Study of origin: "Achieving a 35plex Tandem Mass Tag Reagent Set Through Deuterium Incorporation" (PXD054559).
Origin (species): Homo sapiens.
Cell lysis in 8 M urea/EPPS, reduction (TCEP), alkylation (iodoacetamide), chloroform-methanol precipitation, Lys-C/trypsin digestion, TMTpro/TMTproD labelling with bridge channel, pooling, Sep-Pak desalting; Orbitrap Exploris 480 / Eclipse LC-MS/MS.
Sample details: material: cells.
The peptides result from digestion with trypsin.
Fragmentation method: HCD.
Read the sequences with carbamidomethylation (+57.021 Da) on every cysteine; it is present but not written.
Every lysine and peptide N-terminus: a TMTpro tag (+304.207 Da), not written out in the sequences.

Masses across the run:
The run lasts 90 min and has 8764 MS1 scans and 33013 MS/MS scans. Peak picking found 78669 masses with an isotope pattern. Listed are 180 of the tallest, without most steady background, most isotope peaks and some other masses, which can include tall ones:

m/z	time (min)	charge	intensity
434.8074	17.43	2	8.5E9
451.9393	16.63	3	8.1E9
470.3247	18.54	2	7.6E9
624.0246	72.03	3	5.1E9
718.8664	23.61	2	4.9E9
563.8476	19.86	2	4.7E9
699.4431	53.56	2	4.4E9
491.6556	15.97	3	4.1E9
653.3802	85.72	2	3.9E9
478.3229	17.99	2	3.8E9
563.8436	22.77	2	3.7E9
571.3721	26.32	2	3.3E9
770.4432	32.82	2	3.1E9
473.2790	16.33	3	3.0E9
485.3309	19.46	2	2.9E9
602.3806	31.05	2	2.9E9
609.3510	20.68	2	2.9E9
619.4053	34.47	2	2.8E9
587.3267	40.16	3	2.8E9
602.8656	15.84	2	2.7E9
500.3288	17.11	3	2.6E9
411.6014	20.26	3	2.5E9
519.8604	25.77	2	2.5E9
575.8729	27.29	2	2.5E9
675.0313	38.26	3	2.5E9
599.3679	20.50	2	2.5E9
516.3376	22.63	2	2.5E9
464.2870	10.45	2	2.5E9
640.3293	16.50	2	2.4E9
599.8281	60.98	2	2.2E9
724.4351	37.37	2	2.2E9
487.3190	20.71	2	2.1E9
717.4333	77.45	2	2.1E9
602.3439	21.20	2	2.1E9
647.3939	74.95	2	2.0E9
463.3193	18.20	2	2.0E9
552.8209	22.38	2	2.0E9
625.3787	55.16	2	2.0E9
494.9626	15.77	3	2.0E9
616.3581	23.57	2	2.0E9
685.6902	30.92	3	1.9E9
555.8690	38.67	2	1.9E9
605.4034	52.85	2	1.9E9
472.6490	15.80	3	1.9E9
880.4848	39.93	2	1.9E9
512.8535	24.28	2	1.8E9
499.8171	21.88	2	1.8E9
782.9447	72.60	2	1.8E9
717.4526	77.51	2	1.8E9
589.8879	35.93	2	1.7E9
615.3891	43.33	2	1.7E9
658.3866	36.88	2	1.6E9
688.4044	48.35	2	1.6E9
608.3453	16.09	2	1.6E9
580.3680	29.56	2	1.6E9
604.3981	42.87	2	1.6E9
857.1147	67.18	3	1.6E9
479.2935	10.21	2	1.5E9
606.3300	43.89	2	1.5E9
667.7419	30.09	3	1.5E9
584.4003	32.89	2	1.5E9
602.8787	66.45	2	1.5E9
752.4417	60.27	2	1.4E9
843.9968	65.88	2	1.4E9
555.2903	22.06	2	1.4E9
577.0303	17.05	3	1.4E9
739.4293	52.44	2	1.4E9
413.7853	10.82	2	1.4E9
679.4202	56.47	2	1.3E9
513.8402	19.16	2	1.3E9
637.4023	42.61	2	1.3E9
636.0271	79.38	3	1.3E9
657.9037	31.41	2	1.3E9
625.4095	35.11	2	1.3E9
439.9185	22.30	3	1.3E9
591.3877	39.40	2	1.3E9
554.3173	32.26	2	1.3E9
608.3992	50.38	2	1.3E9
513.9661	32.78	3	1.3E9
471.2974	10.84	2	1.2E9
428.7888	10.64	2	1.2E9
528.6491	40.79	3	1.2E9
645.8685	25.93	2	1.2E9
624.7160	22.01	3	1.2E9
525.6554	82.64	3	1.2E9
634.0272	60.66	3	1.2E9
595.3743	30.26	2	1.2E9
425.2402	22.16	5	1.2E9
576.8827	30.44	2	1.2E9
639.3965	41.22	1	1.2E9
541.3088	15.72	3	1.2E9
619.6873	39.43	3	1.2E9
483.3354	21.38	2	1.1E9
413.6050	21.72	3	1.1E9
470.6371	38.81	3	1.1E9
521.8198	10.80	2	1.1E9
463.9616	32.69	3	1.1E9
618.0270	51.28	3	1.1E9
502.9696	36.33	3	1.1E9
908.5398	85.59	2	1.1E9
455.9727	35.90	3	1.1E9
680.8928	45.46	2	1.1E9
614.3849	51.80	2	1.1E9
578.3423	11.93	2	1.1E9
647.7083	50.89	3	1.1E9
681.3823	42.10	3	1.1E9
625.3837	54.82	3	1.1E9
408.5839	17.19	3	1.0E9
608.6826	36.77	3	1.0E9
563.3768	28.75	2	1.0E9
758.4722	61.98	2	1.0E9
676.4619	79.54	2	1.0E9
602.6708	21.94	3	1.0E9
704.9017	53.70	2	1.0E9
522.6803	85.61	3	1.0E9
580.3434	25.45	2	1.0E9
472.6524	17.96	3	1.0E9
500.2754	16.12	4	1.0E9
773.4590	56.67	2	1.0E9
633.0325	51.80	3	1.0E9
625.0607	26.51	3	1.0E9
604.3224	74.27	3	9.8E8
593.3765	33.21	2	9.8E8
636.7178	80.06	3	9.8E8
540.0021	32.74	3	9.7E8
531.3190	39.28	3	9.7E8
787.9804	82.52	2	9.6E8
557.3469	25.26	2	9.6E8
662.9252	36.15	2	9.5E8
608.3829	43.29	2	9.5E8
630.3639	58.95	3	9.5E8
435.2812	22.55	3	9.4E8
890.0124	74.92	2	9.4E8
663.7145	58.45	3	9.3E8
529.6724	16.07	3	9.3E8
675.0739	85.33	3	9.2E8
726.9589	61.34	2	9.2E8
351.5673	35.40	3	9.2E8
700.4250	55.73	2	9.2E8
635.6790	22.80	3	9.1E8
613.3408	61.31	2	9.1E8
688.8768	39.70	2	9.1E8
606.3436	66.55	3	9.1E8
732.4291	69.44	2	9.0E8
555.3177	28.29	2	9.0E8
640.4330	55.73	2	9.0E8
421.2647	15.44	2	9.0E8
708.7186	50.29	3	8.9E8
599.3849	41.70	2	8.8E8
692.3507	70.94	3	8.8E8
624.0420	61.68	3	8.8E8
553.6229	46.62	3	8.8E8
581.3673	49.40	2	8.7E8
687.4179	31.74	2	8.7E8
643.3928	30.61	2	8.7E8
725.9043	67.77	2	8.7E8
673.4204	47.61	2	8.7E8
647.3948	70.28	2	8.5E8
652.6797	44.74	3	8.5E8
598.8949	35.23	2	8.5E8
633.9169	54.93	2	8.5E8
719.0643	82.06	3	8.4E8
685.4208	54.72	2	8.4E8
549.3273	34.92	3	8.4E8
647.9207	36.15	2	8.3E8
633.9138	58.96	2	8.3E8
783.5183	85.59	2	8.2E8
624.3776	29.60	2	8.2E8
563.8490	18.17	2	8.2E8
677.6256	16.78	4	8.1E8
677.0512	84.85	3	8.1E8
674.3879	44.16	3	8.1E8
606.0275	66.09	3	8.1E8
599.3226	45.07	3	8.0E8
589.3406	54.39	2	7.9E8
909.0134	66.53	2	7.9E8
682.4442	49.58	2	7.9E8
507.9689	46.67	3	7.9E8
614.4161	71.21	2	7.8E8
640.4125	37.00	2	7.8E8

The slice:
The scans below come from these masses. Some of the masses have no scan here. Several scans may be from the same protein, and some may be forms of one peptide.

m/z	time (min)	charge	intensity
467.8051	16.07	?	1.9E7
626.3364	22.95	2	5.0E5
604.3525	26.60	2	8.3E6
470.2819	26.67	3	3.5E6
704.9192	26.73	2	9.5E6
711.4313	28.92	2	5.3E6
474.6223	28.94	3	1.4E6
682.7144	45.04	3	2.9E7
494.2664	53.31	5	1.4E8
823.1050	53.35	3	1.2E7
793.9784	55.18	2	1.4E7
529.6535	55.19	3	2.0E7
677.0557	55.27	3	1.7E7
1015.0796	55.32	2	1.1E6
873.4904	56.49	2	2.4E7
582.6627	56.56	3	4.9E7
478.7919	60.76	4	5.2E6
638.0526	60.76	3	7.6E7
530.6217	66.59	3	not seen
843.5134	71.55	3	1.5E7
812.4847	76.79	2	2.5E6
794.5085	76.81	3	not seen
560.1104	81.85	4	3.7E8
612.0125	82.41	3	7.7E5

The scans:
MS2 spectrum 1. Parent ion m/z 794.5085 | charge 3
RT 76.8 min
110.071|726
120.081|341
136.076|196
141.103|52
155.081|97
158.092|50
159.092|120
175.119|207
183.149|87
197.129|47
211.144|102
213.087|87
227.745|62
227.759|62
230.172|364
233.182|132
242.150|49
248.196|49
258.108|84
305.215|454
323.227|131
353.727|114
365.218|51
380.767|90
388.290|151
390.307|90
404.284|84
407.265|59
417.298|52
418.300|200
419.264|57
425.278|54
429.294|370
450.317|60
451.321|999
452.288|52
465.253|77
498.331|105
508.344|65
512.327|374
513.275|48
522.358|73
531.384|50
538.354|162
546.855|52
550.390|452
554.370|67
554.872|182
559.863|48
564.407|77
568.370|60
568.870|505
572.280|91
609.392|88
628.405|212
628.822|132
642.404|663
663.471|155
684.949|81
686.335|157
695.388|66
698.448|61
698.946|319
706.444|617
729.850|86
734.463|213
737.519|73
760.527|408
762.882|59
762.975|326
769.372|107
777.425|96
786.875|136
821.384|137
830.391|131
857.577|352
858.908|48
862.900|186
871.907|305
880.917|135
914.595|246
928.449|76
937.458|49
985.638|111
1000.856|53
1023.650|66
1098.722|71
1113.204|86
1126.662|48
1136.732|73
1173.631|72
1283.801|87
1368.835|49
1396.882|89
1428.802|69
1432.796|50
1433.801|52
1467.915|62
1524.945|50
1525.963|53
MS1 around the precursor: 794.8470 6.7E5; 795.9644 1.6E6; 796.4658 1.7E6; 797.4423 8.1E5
Proposed peptides:
- KQGTIFLAGPPLVK	0.99
Protein: Methylcrotonoyl-CoA carboxylase beta chain, mitochondrial (MCCC2, Q9HCC0)
Annotated peaks: y1 = 451.321, b6++ = 642.404, b5++ = 568.870, intact tag = 305.215, y2 = 550.390, y4 = 760.527, b4++ = 512.327, y5++ = 429.294, y5 = 857.577, imm F = 120.081, b9++ = 762.975, b7++ = 698.946, y6 = 914.595, b8++ = 734.463, y3 = 663.471, y7 = 985.638, internal PL = 211.144, internal GP = 155.081, y4++ = 380.767, b7 = 1396.882, internal PL-CO = 183.149, b6 = 1283.801, b5 = 1136.732, b1 = 737.519, y8 = 1098.722, b4 = 1023.650, b8 = 1467.915, internal PPLV = 407.265, internal GPPL = 365.218, b9 = 1524.945, internal LAG = 242.150, b5-H2O++ = 559.863

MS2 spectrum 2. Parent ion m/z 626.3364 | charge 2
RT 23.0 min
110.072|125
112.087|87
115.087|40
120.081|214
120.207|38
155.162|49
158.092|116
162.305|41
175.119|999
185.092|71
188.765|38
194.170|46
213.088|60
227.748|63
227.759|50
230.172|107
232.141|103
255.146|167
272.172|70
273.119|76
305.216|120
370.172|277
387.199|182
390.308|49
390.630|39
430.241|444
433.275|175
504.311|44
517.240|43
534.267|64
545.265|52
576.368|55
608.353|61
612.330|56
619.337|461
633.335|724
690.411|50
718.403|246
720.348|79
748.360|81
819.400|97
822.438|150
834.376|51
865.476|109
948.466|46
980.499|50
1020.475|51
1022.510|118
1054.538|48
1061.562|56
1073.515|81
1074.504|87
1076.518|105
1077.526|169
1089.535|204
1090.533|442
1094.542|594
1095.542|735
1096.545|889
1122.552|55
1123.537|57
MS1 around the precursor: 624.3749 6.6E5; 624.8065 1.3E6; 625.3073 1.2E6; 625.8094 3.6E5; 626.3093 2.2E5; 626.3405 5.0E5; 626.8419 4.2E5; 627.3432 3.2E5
Proposed peptides:
- QADVFPDR	0.99
Protein: Methylcrotonoyl-CoA carboxylase beta chain, mitochondrial (MCCC2, Q9HCC0)
Annotated peaks: y1 = 175.119, y5 = 633.335, b3 = 619.337, y3-NH3 = 370.172, b4 = 718.403, imm F = 120.081, y3 = 387.199, b1 = 433.275, intact tag = 305.216, y1-NH3 = 158.092, b5 = 865.476, y7 = 819.400, imm R-NH3 = 112.087, y6 = 748.360, y2-NH3 = 273.119, y4 = 534.267, a4 = 690.411, b2 = 504.311, y4-NH3 = 517.240

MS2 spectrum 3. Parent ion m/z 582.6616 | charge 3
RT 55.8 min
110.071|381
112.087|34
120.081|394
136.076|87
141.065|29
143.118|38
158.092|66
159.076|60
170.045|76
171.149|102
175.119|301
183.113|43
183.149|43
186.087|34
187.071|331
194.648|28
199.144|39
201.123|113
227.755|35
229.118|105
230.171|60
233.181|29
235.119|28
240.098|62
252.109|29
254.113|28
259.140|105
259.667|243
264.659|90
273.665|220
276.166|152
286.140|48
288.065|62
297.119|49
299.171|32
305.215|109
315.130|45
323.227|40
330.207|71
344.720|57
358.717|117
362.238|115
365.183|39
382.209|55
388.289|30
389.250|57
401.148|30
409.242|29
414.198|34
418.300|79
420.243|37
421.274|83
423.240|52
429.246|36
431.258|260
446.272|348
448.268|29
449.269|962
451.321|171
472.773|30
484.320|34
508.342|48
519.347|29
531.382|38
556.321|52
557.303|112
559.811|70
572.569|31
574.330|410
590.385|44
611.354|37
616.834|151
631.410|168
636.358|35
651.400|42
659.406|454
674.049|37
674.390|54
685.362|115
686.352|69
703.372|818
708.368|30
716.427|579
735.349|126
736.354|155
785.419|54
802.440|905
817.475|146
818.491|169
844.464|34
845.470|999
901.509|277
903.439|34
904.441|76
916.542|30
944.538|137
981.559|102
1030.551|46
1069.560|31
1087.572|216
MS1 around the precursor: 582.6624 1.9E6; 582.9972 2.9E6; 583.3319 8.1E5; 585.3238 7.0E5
Proposed peptides:
- GSPLGEVVEQGITR	0.99
Protein: Small ribosomal subunit protein mS29 (DAP3, P51398)
Annotated peaks: b6 = 845.470, b2 = 449.269, y7 = 802.440, y6 = 703.372, b5 = 716.427, b4 = 659.406, y5 = 574.330, y4 = 446.272, internal GE = 187.071, y1 = 175.119, y8 = 901.509, b2-H2O = 431.258, y10 = 1087.572, a4 = 631.410, y2 = 276.166, a6 = 817.475, b7 = 944.538, y6-H2O = 685.362, b1 = 362.238, internal EV-CO = 201.123, y5-NH3 = 557.303, intact tag = 305.215, y2-NH3 = 259.140, internal EV = 229.118, internal VV-CO = 171.149, a2 = 421.274, y6-NH3 = 686.352, y1-NH3 = 158.092, internal GE-CO = 159.076, y3 = 389.250, y7-NH3 = 785.419, y5-H2O = 556.321, internal EQG-H2O = 297.119, internal GEV = 286.140, y9 = 1030.551, internal EQG = 315.130, internal VV = 199.144, y4-NH3 = 429.246, internal VEQG = 414.198, internal QG = 186.087, imm R-NH3 = 112.087, internal QGI = 299.171, y10-H2O = 1069.560, a7 = 916.542

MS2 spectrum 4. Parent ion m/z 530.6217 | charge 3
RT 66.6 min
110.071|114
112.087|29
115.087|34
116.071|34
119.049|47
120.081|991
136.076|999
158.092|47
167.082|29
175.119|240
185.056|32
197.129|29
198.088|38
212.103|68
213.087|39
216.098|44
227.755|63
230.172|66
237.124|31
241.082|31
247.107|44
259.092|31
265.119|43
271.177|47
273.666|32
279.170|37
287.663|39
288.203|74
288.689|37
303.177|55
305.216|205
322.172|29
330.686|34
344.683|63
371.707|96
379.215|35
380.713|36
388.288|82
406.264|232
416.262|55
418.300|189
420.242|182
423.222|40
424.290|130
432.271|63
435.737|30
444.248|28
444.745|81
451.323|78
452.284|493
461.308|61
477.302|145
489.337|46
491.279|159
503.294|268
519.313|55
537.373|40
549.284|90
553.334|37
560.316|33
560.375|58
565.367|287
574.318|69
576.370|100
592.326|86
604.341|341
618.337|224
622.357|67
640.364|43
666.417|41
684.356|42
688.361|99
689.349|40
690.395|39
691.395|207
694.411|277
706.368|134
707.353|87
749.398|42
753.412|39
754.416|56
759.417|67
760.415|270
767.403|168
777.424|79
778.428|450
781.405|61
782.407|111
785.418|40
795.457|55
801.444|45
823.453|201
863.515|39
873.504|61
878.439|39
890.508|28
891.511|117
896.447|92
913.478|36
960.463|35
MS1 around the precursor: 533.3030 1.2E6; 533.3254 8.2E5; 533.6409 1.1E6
Proposed peptides:
- FLEEYTSQLR	0.99
Protein: WASH complex subunit 4 (WASHC4, Q2M389)
Annotated peaks: imm Y = 136.076, imm F = 120.081, b1 = 452.284, y5 = 604.341, b2 = 565.367, b3 = 694.411, y4 = 503.294, y1 = 175.119, intact tag = 305.216, b4 = 823.453, y6 = 767.403, a1 = 424.290, y7 = 896.447, y2 = 288.203, a4 = 795.457, y3 = 416.262, y1-NH3 = 158.092, y2-NH3 = 271.177, internal SQ = 216.098, internal YT-H2O = 247.107, internal YT = 265.119, y6-H2O = 749.398, a3 = 666.417, a2 = 537.373, y7-H2O = 878.439, internal SQ-H2O = 198.088, internal EE-H2O = 241.082, internal EE = 259.092, internal YT-CO = 237.124, imm R-NH3 = 112.087

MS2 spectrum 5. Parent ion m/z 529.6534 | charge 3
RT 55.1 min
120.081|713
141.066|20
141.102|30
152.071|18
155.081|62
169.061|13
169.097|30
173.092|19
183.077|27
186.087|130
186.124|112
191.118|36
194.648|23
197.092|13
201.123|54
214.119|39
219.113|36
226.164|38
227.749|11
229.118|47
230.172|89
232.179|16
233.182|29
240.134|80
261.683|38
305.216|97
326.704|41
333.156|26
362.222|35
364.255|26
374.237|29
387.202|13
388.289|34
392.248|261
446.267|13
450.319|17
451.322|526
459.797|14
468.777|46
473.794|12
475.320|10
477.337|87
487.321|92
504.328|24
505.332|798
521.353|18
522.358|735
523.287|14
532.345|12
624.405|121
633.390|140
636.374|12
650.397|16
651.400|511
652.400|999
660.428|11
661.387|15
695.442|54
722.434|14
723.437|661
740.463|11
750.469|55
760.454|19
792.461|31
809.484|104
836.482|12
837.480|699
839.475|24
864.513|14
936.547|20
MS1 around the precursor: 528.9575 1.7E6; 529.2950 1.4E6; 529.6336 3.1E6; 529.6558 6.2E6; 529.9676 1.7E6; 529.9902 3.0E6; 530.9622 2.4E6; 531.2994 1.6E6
Proposed peptides:
- SIFANVEAK	0.99
Protein: WASH complex subunit 4 (WASHC4, Q2M389)
Annotated peaks: b3 = 652.400, b2 = 505.332, y2 = 522.358, imm F = 120.081, b5 = 837.480, b4 = 723.437, y1 = 451.322, y3 = 651.400, b1 = 392.248, y3-H2O = 633.390, internal AN = 186.087, a3 = 624.405, internal NV-CO = 186.124, a5 = 809.484, intact tag = 305.216, b2-H2O = 487.321, a2 = 477.337, y4 = 750.469, a4 = 695.442, internal VE-CO = 201.123, internal VE = 229.118, internal NV = 214.119, y2++ = 261.683, y1++ = 226.164, internal FA-CO = 191.118, internal FA = 219.113, internal FAN = 333.156, a1 = 364.255, b6 = 936.547, y5 = 864.513

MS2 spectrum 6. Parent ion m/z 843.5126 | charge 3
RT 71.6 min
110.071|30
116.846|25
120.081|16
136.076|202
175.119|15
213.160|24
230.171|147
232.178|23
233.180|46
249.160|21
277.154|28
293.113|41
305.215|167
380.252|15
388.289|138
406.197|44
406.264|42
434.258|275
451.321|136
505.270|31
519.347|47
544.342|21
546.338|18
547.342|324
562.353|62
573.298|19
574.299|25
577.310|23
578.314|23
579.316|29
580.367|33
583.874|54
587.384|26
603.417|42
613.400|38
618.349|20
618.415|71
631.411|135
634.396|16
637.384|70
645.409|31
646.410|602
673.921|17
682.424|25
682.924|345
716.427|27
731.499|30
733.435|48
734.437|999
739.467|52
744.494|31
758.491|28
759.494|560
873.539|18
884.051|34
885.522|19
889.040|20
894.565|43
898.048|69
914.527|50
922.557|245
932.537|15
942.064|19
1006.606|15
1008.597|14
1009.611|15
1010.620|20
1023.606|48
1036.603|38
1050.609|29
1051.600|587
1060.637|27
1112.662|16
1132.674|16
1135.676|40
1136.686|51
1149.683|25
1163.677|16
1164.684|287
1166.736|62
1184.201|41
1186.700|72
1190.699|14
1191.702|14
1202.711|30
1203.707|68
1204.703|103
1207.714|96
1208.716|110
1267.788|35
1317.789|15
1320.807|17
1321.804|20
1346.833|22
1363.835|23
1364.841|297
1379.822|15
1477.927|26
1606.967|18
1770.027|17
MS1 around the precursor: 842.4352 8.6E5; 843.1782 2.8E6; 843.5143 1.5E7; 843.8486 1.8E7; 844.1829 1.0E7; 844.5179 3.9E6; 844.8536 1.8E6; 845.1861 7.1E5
Proposed peptides:
- ELVLYEIPTKPGEK	0.99
Protein: Valine--tRNA ligase, mitochondrial (VARS2, Q5ST30)
Annotated peaks: y4 = 734.437, b3 = 646.410, b6 = 1051.600, b4 = 759.494, y7++ = 682.924, b2 = 547.342, y7 = 1364.841, b7 = 1164.684, b1 = 434.258, b5 = 922.557, imm Y = 136.076, intact tag = 305.215, y1 = 451.321, internal PTK = 631.411, a3 = 618.415, y3 = 637.384, b10++ = 898.048, y2-H2O = 562.353, y5 = 1166.736, y5++ = 583.874, y8++ = 739.467, a7 = 1136.686, internal PTKPGE = 914.527, a6 = 1023.606, a2 = 519.347, internal LYE = 406.197, a5 = 894.565, a1 = 406.264, internal YE = 293.113, internal PTK-H2O = 613.400, y6 = 1267.788, y2 = 580.367, internal IPTK = 744.494, internal VLYE = 505.270, a4 = 731.499, internal LY = 277.154, y4-H2O = 716.427, y8 = 1477.927, internal KPG = 587.384, internal LV = 213.160, y7-H2O = 1346.833, internal LY-CO = 249.160, b10-H2O++ = 889.040, y11++ = 942.064, y10++ = 885.522, y9 = 1606.967, y10 = 1770.027, y7-H2O++ = 673.921, y6++ = 634.396

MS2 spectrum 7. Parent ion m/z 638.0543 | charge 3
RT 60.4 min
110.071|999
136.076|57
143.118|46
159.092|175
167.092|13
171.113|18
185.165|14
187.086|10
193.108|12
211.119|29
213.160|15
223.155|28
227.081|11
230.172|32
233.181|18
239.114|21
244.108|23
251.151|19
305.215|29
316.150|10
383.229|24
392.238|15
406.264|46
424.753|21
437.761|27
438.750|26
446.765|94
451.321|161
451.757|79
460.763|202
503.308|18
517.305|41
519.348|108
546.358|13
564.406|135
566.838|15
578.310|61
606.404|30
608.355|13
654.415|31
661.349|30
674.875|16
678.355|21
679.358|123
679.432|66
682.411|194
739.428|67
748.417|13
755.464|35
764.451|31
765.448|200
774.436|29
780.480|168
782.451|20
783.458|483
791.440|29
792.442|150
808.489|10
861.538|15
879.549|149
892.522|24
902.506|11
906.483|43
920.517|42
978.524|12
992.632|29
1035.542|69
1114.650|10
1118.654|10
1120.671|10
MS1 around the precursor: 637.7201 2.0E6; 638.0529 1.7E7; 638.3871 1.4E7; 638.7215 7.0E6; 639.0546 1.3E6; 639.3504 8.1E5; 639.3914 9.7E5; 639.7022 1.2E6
Proposed peptides:
- TLYTHIVTDIK	0.99
Protein: Protein SDA1 homolog (SDAD1, Q9NVU7)
Annotated peaks: imm H = 110.071, b4 = 783.458, b5++ = 460.763, b4-H2O = 765.448, b3 = 682.411, y4 = 780.480, y1 = 451.321, y5 = 879.549, y2 = 564.406, b2 = 519.348, b5-H2O++ = 451.757, y3 = 679.432, imm Y = 136.076, b1 = 406.264, b5 = 920.517, b6++ = 517.305, a4 = 755.464, a3 = 654.415, intact tag = 305.215, y6 = 992.632, internal TH-CO = 211.119, internal HI-CO = 223.155, a5 = 892.522, internal TH = 239.114, internal HI = 251.151, b9++ = 674.875, y5-H2O = 861.538, internal IV = 213.160, b7++ = 566.838, internal IV-CO = 185.165, b8-H2O++ = 608.355, b5-H2O = 902.506, b7-H2O = 1114.650, internal VTD = 316.150

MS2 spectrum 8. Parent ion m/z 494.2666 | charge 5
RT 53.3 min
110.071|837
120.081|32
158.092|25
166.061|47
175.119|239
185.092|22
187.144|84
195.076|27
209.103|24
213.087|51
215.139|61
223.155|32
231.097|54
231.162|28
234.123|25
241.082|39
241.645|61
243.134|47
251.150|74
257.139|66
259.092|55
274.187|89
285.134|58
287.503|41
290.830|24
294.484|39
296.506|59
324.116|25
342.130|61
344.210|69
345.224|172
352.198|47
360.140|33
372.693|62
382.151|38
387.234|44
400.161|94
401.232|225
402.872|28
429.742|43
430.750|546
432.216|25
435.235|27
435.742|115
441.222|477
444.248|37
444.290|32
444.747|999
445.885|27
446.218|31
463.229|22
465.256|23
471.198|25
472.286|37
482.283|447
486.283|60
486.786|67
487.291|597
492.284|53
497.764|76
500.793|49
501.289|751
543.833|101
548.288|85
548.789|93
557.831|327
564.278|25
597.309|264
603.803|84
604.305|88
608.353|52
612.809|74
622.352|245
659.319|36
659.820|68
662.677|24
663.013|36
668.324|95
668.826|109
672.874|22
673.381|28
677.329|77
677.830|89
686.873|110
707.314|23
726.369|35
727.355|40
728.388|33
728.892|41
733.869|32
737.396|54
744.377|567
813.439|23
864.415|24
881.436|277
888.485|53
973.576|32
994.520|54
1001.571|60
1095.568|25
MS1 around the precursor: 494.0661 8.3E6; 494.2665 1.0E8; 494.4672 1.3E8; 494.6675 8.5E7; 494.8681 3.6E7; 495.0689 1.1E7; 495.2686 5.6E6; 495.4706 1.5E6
Proposed peptides:
- RPENSLLEETLHFDHAVR	0.99
Protein: U3 small nucleolar ribonucleoprotein protein MPP10 (MPHOSPH10, O00566)
Annotated peaks: b5++ = 444.747, imm H = 110.071, b6++ = 501.289, y6 = 744.377, y7++ = 441.222, y4 = 482.283, b7++ = 557.831, y7 = 881.436, y5 = 597.309, b8++ = 622.352, y1 = 175.119, b4++ = 401.232, y3 = 345.224, b5-H2O++ = 435.742, b9++ = 686.873, y11-H2O++ M+1 = 668.826, y11-H2O++ = 668.324, internal HFD = 400.161, y9++ M+1 = 548.789, y2 = 274.187, y11++ M+1 = 677.830, y10-H2O++ M+1 = 604.305, y9++ = 548.288, y10-H2O++ = 603.803, internal TL-CO = 187.144, y11++ = 677.329, y8++ = 497.764, internal LH = 251.150, y10++ = 612.809, b3++ = 344.210, internal HF-CO = 257.139, y6++ = 372.693, internal EET-H2O = 342.130, internal TL = 215.139, y4++ = 241.645, b6 = 1001.571, internal HF = 285.134, internal EE = 259.092, y8 = 994.520, internal ET = 231.097, b10++ = 737.396, b6-H2O++ = 492.284, b5 = 888.485, internal ET-H2O = 213.087, internal LE = 243.134, internal TLH = 352.198, b10-H2O++ M+1 = 728.892, y6-NH3 = 727.355, y7+++ = 294.484, internal EE-H2O = 241.082, b14+++ M+1 = 663.013, y6-H2O = 726.369, internal EET = 360.140, b10-H2O++ = 728.388, imm F = 120.081, y12++ = 733.869, a6 = 973.576, internal LH-CO = 223.155, b1++ = 231.162, internal FDHA = 471.198, y9 = 1095.568, y7-H2O++ = 432.216, y1-NH3 = 158.092, internal HA = 209.103, y7-NH3 = 864.415, b14+++ = 662.677, y4-NH3 = 465.256

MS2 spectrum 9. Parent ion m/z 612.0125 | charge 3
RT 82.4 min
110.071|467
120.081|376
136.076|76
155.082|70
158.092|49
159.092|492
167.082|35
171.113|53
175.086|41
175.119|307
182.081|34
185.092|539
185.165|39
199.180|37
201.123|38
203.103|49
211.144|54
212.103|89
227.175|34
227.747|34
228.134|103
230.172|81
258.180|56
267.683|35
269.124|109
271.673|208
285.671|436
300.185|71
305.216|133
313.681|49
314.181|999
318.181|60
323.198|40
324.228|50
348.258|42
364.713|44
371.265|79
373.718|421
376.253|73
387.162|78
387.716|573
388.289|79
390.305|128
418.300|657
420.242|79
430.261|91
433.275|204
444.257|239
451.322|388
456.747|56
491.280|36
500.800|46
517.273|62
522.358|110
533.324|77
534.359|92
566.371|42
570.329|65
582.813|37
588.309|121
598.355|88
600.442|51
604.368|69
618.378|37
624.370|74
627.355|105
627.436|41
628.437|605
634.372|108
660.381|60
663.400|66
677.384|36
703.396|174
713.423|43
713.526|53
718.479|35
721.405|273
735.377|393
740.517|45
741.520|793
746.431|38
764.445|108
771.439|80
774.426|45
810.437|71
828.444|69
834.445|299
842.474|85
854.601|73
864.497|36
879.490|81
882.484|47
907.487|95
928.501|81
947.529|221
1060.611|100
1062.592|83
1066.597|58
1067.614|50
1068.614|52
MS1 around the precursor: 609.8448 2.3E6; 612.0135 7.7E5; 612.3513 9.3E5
Proposed peptides:
- AGHGFLLVFAINDR	0.90
Protein: Ras-related protein R-Ras (RRAS, P10301)
Annotated peaks: b4++ = 314.181, b5++ = 387.716, imm H = 110.071, b3++ = 285.671, y6 = 735.377, imm F = 120.081, y1 = 175.119, y7 = 834.445, b6++ = 444.257, y8 = 947.529, b2 = 433.275, intact tag = 305.216, y5 = 588.309, b12-NH3++ = 764.445, b4 = 627.355, y9 = 1060.611, y3-NH3 = 387.162, b1 = 376.253, b3 = 570.329, y4 = 517.273, internal GFL = 318.181, y1-NH3 = 158.092, b7++ = 500.800, b5 = 774.426, a1 = 348.258, a5 = 746.431

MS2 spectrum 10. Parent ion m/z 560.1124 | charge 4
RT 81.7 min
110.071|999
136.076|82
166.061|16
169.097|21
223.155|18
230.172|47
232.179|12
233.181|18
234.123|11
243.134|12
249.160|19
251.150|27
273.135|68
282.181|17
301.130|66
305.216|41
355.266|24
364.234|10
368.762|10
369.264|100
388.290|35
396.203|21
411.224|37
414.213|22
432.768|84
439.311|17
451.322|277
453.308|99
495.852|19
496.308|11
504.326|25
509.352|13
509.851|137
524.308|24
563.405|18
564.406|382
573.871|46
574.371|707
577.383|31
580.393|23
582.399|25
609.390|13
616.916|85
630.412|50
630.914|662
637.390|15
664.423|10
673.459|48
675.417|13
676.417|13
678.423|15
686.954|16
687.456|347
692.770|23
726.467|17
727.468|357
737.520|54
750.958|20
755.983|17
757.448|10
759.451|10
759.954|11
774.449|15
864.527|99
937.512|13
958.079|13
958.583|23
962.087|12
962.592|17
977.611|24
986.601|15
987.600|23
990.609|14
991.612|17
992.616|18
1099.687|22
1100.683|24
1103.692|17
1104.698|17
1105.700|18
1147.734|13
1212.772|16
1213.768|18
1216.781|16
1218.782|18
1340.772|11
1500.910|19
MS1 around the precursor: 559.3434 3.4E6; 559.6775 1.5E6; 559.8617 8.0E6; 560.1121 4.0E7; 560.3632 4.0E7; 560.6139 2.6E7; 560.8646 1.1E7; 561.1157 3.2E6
Proposed peptides:
- KPALELLHYLK	0.99
Protein: Small ribosomal subunit protein mS29 (DAP3, P51398)
Annotated peaks: imm H = 110.071, b5++ = 574.371, b6++ = 630.914, y2 = 564.406, y3 = 727.468, b7++ = 687.456, y1 = 451.322, b4++ = 509.851, b1++ = 369.264, y4 = 864.527, b3++ = 453.308, y4++ = 432.768, imm Y = 136.076, internal HY-CO = 273.135, internal HY = 301.130, b1 = 737.520, intact tag = 305.216, internal PALE = 411.224, internal LH = 251.150, b8+++ = 504.326, internal PALEL = 524.308, y5 = 977.611, internal LHY = 414.213, internal PA = 169.097, y10++ = 750.958, y10 = 1500.910, internal LH-CO = 223.155, b8++ = 755.983, internal PAL = 282.181, internal PALELL = 637.390, b5 = 1147.734, internal LE = 243.134, y3++ = 364.234

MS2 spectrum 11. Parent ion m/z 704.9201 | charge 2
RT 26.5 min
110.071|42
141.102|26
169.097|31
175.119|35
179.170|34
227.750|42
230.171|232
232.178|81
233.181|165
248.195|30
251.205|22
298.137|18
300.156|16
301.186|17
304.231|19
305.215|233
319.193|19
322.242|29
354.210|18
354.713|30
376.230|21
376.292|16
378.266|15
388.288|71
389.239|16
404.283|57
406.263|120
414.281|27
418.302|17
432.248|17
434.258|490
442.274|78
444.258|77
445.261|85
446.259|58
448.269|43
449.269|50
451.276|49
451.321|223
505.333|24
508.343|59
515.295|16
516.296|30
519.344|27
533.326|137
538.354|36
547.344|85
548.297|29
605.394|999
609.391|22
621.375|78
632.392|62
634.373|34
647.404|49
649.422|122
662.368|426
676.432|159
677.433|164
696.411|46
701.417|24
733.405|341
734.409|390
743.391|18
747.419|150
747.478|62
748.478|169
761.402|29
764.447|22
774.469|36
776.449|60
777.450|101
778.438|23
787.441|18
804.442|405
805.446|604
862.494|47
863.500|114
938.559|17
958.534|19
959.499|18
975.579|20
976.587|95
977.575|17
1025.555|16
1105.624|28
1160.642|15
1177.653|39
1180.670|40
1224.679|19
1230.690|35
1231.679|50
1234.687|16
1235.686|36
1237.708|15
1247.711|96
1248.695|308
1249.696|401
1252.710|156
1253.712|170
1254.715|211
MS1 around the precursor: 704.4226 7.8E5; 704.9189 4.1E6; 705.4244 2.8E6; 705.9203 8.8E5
Proposed peptides:
- ELDAAPGK	0.99
Protein: Protein SDA1 homolog (SDAD1, Q9NVU7)
Annotated peaks: y3 = 605.394, b1 = 434.258, b3 = 662.368, b5 = 804.442, b4 = 733.405, intact tag = 305.215, y1 = 451.321, y4 = 676.432, a1 = 406.263, b2 = 547.344, a5 = 776.449, y2 = 508.343, y6 = 862.494, parent-NH3++ = 696.411, a3 = 634.373, a2 = 519.344, y7 = 975.579, internal LDA = 300.156

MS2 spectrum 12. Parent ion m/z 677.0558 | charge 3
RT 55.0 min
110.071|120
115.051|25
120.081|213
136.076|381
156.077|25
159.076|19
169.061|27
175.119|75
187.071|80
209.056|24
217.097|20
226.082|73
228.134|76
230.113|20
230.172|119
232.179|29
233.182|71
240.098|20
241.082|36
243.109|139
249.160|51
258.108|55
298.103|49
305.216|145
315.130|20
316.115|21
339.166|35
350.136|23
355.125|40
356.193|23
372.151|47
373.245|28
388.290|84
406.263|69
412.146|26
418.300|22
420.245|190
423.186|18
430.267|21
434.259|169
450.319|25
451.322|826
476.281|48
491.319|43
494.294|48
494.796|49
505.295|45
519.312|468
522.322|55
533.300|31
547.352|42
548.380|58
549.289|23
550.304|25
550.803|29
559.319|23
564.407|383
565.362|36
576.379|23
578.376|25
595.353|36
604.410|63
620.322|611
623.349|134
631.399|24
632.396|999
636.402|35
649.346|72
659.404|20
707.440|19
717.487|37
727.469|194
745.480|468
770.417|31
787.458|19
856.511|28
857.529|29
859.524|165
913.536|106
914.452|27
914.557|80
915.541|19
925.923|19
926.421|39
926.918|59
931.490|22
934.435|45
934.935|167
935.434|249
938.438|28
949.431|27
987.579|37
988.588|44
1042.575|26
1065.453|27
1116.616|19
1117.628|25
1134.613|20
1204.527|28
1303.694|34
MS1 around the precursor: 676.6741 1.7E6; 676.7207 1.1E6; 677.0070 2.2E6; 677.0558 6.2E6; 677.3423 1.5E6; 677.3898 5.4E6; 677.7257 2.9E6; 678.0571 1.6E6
Proposed peptides:
- DVIINQEGEYIK	0.99
Protein: Echinoderm microtubule-associated protein-like 4 (EML4, Q9HC35)
Annotated peaks: b3 = 632.396, y1 = 451.322, b4 = 745.480, b2 = 519.312, y2 = 564.407, imm Y = 136.076, y3 = 727.469, b1 = 420.245, b5 = 859.524, intact tag = 305.216, internal NQ = 243.109, y5 = 913.536, internal EG = 187.071, internal IN = 228.134, internal QE = 258.108, internal EGE-H2O = 298.103, internal NQE = 372.151, b6 M+1 = 988.588, a2 = 491.319, a4 = 717.487, b6 = 987.579, y4 = 856.511, internal EG-H2O = 169.061, y6 = 1042.575, b7 M+1 = 1117.628, internal GEY = 350.136, internal INQ = 356.193, internal EGE = 316.115, internal QE-CO = 230.113, internal QE-H2O = 240.098, internal QEG = 315.130, internal EG-CO = 159.076, b7 = 1116.616

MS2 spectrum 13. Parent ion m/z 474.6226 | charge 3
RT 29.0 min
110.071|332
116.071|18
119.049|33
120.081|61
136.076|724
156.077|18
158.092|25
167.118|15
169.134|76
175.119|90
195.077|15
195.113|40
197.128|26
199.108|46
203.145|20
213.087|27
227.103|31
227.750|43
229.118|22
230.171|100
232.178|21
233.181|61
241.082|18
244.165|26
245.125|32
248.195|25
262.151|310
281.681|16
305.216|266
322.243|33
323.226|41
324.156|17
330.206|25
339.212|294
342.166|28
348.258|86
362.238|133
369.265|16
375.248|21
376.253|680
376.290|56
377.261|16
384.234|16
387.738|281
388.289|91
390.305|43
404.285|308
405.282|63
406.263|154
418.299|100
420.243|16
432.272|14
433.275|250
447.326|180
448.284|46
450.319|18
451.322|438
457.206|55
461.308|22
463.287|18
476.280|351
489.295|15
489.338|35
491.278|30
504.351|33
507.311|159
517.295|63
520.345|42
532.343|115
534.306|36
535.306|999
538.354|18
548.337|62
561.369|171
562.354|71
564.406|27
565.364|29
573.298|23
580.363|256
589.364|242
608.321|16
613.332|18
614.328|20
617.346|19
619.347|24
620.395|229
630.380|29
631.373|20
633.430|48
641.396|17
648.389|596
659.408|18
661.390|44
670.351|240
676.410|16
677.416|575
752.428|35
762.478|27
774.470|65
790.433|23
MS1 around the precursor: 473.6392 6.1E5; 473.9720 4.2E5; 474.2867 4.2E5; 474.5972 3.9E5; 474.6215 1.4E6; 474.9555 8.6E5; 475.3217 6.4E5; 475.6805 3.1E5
Proposed peptides:
- TELPPEK	0.98
Protein: Echinoderm microtubule-associated protein-like 4 (EML4, Q9HC35)
Annotated peaks: b2 = 535.306, b3 = 648.389, y3 = 677.416, y1 = 451.322, y3++ = 339.212, y4++ = 387.738, intact tag = 305.216, y2 = 580.363, a3 = 620.395, a2 = 507.311, b1 = 406.263, y2-H2O = 562.354, y4 = 774.470, b2-H2O = 517.295, b3-H2O = 630.380, y3-H2O++ = 330.206, y3-H2O = 659.408, internal PPE = 324.156, y2-H2O++ = 281.681

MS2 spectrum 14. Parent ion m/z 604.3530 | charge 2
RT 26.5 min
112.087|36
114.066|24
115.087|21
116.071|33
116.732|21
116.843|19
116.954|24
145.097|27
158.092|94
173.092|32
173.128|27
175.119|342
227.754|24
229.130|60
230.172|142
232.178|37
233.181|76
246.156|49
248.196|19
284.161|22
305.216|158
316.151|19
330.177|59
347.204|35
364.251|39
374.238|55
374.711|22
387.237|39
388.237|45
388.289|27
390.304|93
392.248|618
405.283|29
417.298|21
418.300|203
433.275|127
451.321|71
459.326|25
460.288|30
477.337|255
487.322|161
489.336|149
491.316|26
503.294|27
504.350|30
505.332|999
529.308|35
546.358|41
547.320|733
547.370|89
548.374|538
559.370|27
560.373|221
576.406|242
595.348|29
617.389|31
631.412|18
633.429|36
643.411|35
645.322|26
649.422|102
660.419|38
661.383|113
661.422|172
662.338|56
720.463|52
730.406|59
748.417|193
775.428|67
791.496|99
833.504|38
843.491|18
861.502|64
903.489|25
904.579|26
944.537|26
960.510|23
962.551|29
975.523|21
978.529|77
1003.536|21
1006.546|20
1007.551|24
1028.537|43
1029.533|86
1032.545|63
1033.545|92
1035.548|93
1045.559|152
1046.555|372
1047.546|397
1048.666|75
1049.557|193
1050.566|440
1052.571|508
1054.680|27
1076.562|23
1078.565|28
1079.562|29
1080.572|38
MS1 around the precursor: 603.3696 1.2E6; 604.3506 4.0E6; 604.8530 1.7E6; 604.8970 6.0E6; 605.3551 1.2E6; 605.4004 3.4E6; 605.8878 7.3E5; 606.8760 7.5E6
Proposed peptides:
- QLDSLTAR	0.99
Protein: Valine--tRNA ligase, mitochondrial (VARS2, Q5ST30)
Annotated peaks: y5 = 547.320, y1 = 175.119, b4 = 748.417, intact tag = 305.216, b1 = 433.275, b3 = 661.383, y1-NH3 = 158.092, y7 = 775.428, b5 = 861.502, y2-NH3 = 229.130, y3-NH3 = 330.177, b4-H2O = 730.406, y2 = 246.156, b2 = 546.358, a5 = 833.504, imm R-NH3 = 112.087, y3 = 347.204, y5-H2O = 529.308, y4 = 460.288, a1 = 405.283, b6 = 962.551, parent-H2O++ = 595.348, b6-H2O = 944.537, y6-NH3 = 645.322, internal LDS = 316.151, b5-H2O = 843.491

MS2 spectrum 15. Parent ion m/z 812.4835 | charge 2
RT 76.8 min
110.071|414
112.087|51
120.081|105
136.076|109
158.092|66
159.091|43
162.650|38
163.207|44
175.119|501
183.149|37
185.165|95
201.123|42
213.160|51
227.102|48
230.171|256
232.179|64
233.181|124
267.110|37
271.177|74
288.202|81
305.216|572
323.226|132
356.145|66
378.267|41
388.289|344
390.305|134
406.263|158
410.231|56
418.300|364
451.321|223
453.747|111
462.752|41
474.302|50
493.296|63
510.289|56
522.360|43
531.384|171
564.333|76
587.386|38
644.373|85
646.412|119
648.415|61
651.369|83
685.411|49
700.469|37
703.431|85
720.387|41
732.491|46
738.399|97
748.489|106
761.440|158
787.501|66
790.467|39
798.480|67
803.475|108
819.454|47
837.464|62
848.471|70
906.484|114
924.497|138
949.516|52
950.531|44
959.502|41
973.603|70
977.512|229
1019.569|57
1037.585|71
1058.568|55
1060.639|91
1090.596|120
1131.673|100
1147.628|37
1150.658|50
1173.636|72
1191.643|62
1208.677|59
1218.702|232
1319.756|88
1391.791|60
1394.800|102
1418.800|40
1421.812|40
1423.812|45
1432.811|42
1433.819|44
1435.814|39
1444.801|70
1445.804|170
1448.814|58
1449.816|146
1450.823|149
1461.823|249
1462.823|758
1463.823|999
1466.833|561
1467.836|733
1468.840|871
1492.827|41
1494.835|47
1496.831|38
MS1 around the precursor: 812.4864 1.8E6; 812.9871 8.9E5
Proposed peptides:
- TSASSVSLLSVLR	0.99
Protein: Activating molecule in BECN1-regulated autophagy protein 1 (AMBRA1, Q9C0C7)
Annotated peaks: intact tag = 305.216, y1 = 175.119, y12 = 1218.702, b1 = 406.263, b7 = 924.497, b7-H2O = 906.484, parent-H2O++ = 803.475, y11 = 1131.673, b5 = 738.399, y10 = 1060.639, b4 = 651.369, y2 = 288.202, b3 = 564.333, y2-NH3 = 271.177, b8 = 1037.585, y9 = 973.603, y7 = 787.501, y1-NH3 = 158.092, b2 = 493.296, b6 = 837.464, b8-H2O = 1019.569, imm R-NH3 = 112.087, y4 = 474.302, b9 = 1150.658, b6-H2O = 819.454, b5-H2O = 720.387, a1 = 378.267, y5 = 587.386, y6 = 700.469

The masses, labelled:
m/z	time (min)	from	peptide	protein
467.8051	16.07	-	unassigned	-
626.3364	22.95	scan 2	QADVFPDR	MCCC2
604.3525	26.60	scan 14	QLDSLTAR	VARS2
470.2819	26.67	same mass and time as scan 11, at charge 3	ELDAAPGK	SDAD1
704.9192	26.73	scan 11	ELDAAPGK	SDAD1
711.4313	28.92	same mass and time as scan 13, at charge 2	TELPPEK	EML4
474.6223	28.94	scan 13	TELPPEK	EML4
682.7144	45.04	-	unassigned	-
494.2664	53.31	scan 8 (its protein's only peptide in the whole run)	RPENSLLEETLHFDHAVR	MPHOSPH10 (rests on one peptide)
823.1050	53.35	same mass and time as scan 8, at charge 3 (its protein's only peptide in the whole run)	RPENSLLEETLHFDHAVR	MPHOSPH10 (rests on one peptide)
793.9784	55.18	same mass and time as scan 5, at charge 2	SIFANVEAK	WASHC4
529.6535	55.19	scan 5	SIFANVEAK	WASHC4
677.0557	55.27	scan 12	DVIINQEGEYIK	EML4
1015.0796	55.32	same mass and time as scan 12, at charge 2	DVIINQEGEYIK	EML4
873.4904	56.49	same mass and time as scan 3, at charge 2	GSPLGEVVEQGITR	DAP3
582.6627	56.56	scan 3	GSPLGEVVEQGITR	DAP3
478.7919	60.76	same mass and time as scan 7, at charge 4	TLYTHIVTDIK	SDAD1
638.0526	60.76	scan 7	TLYTHIVTDIK	SDAD1
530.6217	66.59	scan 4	FLEEYTSQLR	WASHC4
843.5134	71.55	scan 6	ELVLYEIPTKPGEK	VARS2
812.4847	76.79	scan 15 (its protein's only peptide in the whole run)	TSASSVSLLSVLR	AMBRA1 (rests on one peptide)
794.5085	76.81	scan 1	KQGTIFLAGPPLVK	MCCC2
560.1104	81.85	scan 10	KPALELLHYLK	DAP3
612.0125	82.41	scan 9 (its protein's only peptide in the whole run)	AGHGFLLVFAINDR	RRAS (rests on one peptide)

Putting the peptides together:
- Scans 1 and 2: 2 peptides of Methylcrotonoyl-CoA carboxylase beta chain, mitochondrial (MCCC2, Q9HCC0). These scans cover residues 181-188 and 235-248 of its 563 residues.
- Scans 3 and 10: 2 peptides of Small ribosomal subunit protein mS29 (DAP3, P51398). These scans cover residues 103-113 and 219-232 of its 398 residues.
- Scans 4 and 5: 2 peptides of WASH complex subunit 4 (WASHC4, Q2M389). These scans cover residues 34-43 and 294-302 of its 1173 residues.
- Scans 6 and 14: 2 peptides of Valine--tRNA ligase, mitochondrial (VARS2, Q5ST30). These scans cover residues 80-93 and 1009-1016 of its 1063 residues.
- Scans 7 and 11: 2 peptides of Protein SDA1 homolog (SDAD1, Q9NVU7). These scans cover residues 136-146 and 567-574 of its 687 residues.
- Scans 12 and 13: 2 peptides of Echinoderm microtubule-associated protein-like 4 (EML4, Q9HC35). These scans cover residues 217-228 and 252-258 of its 981 residues.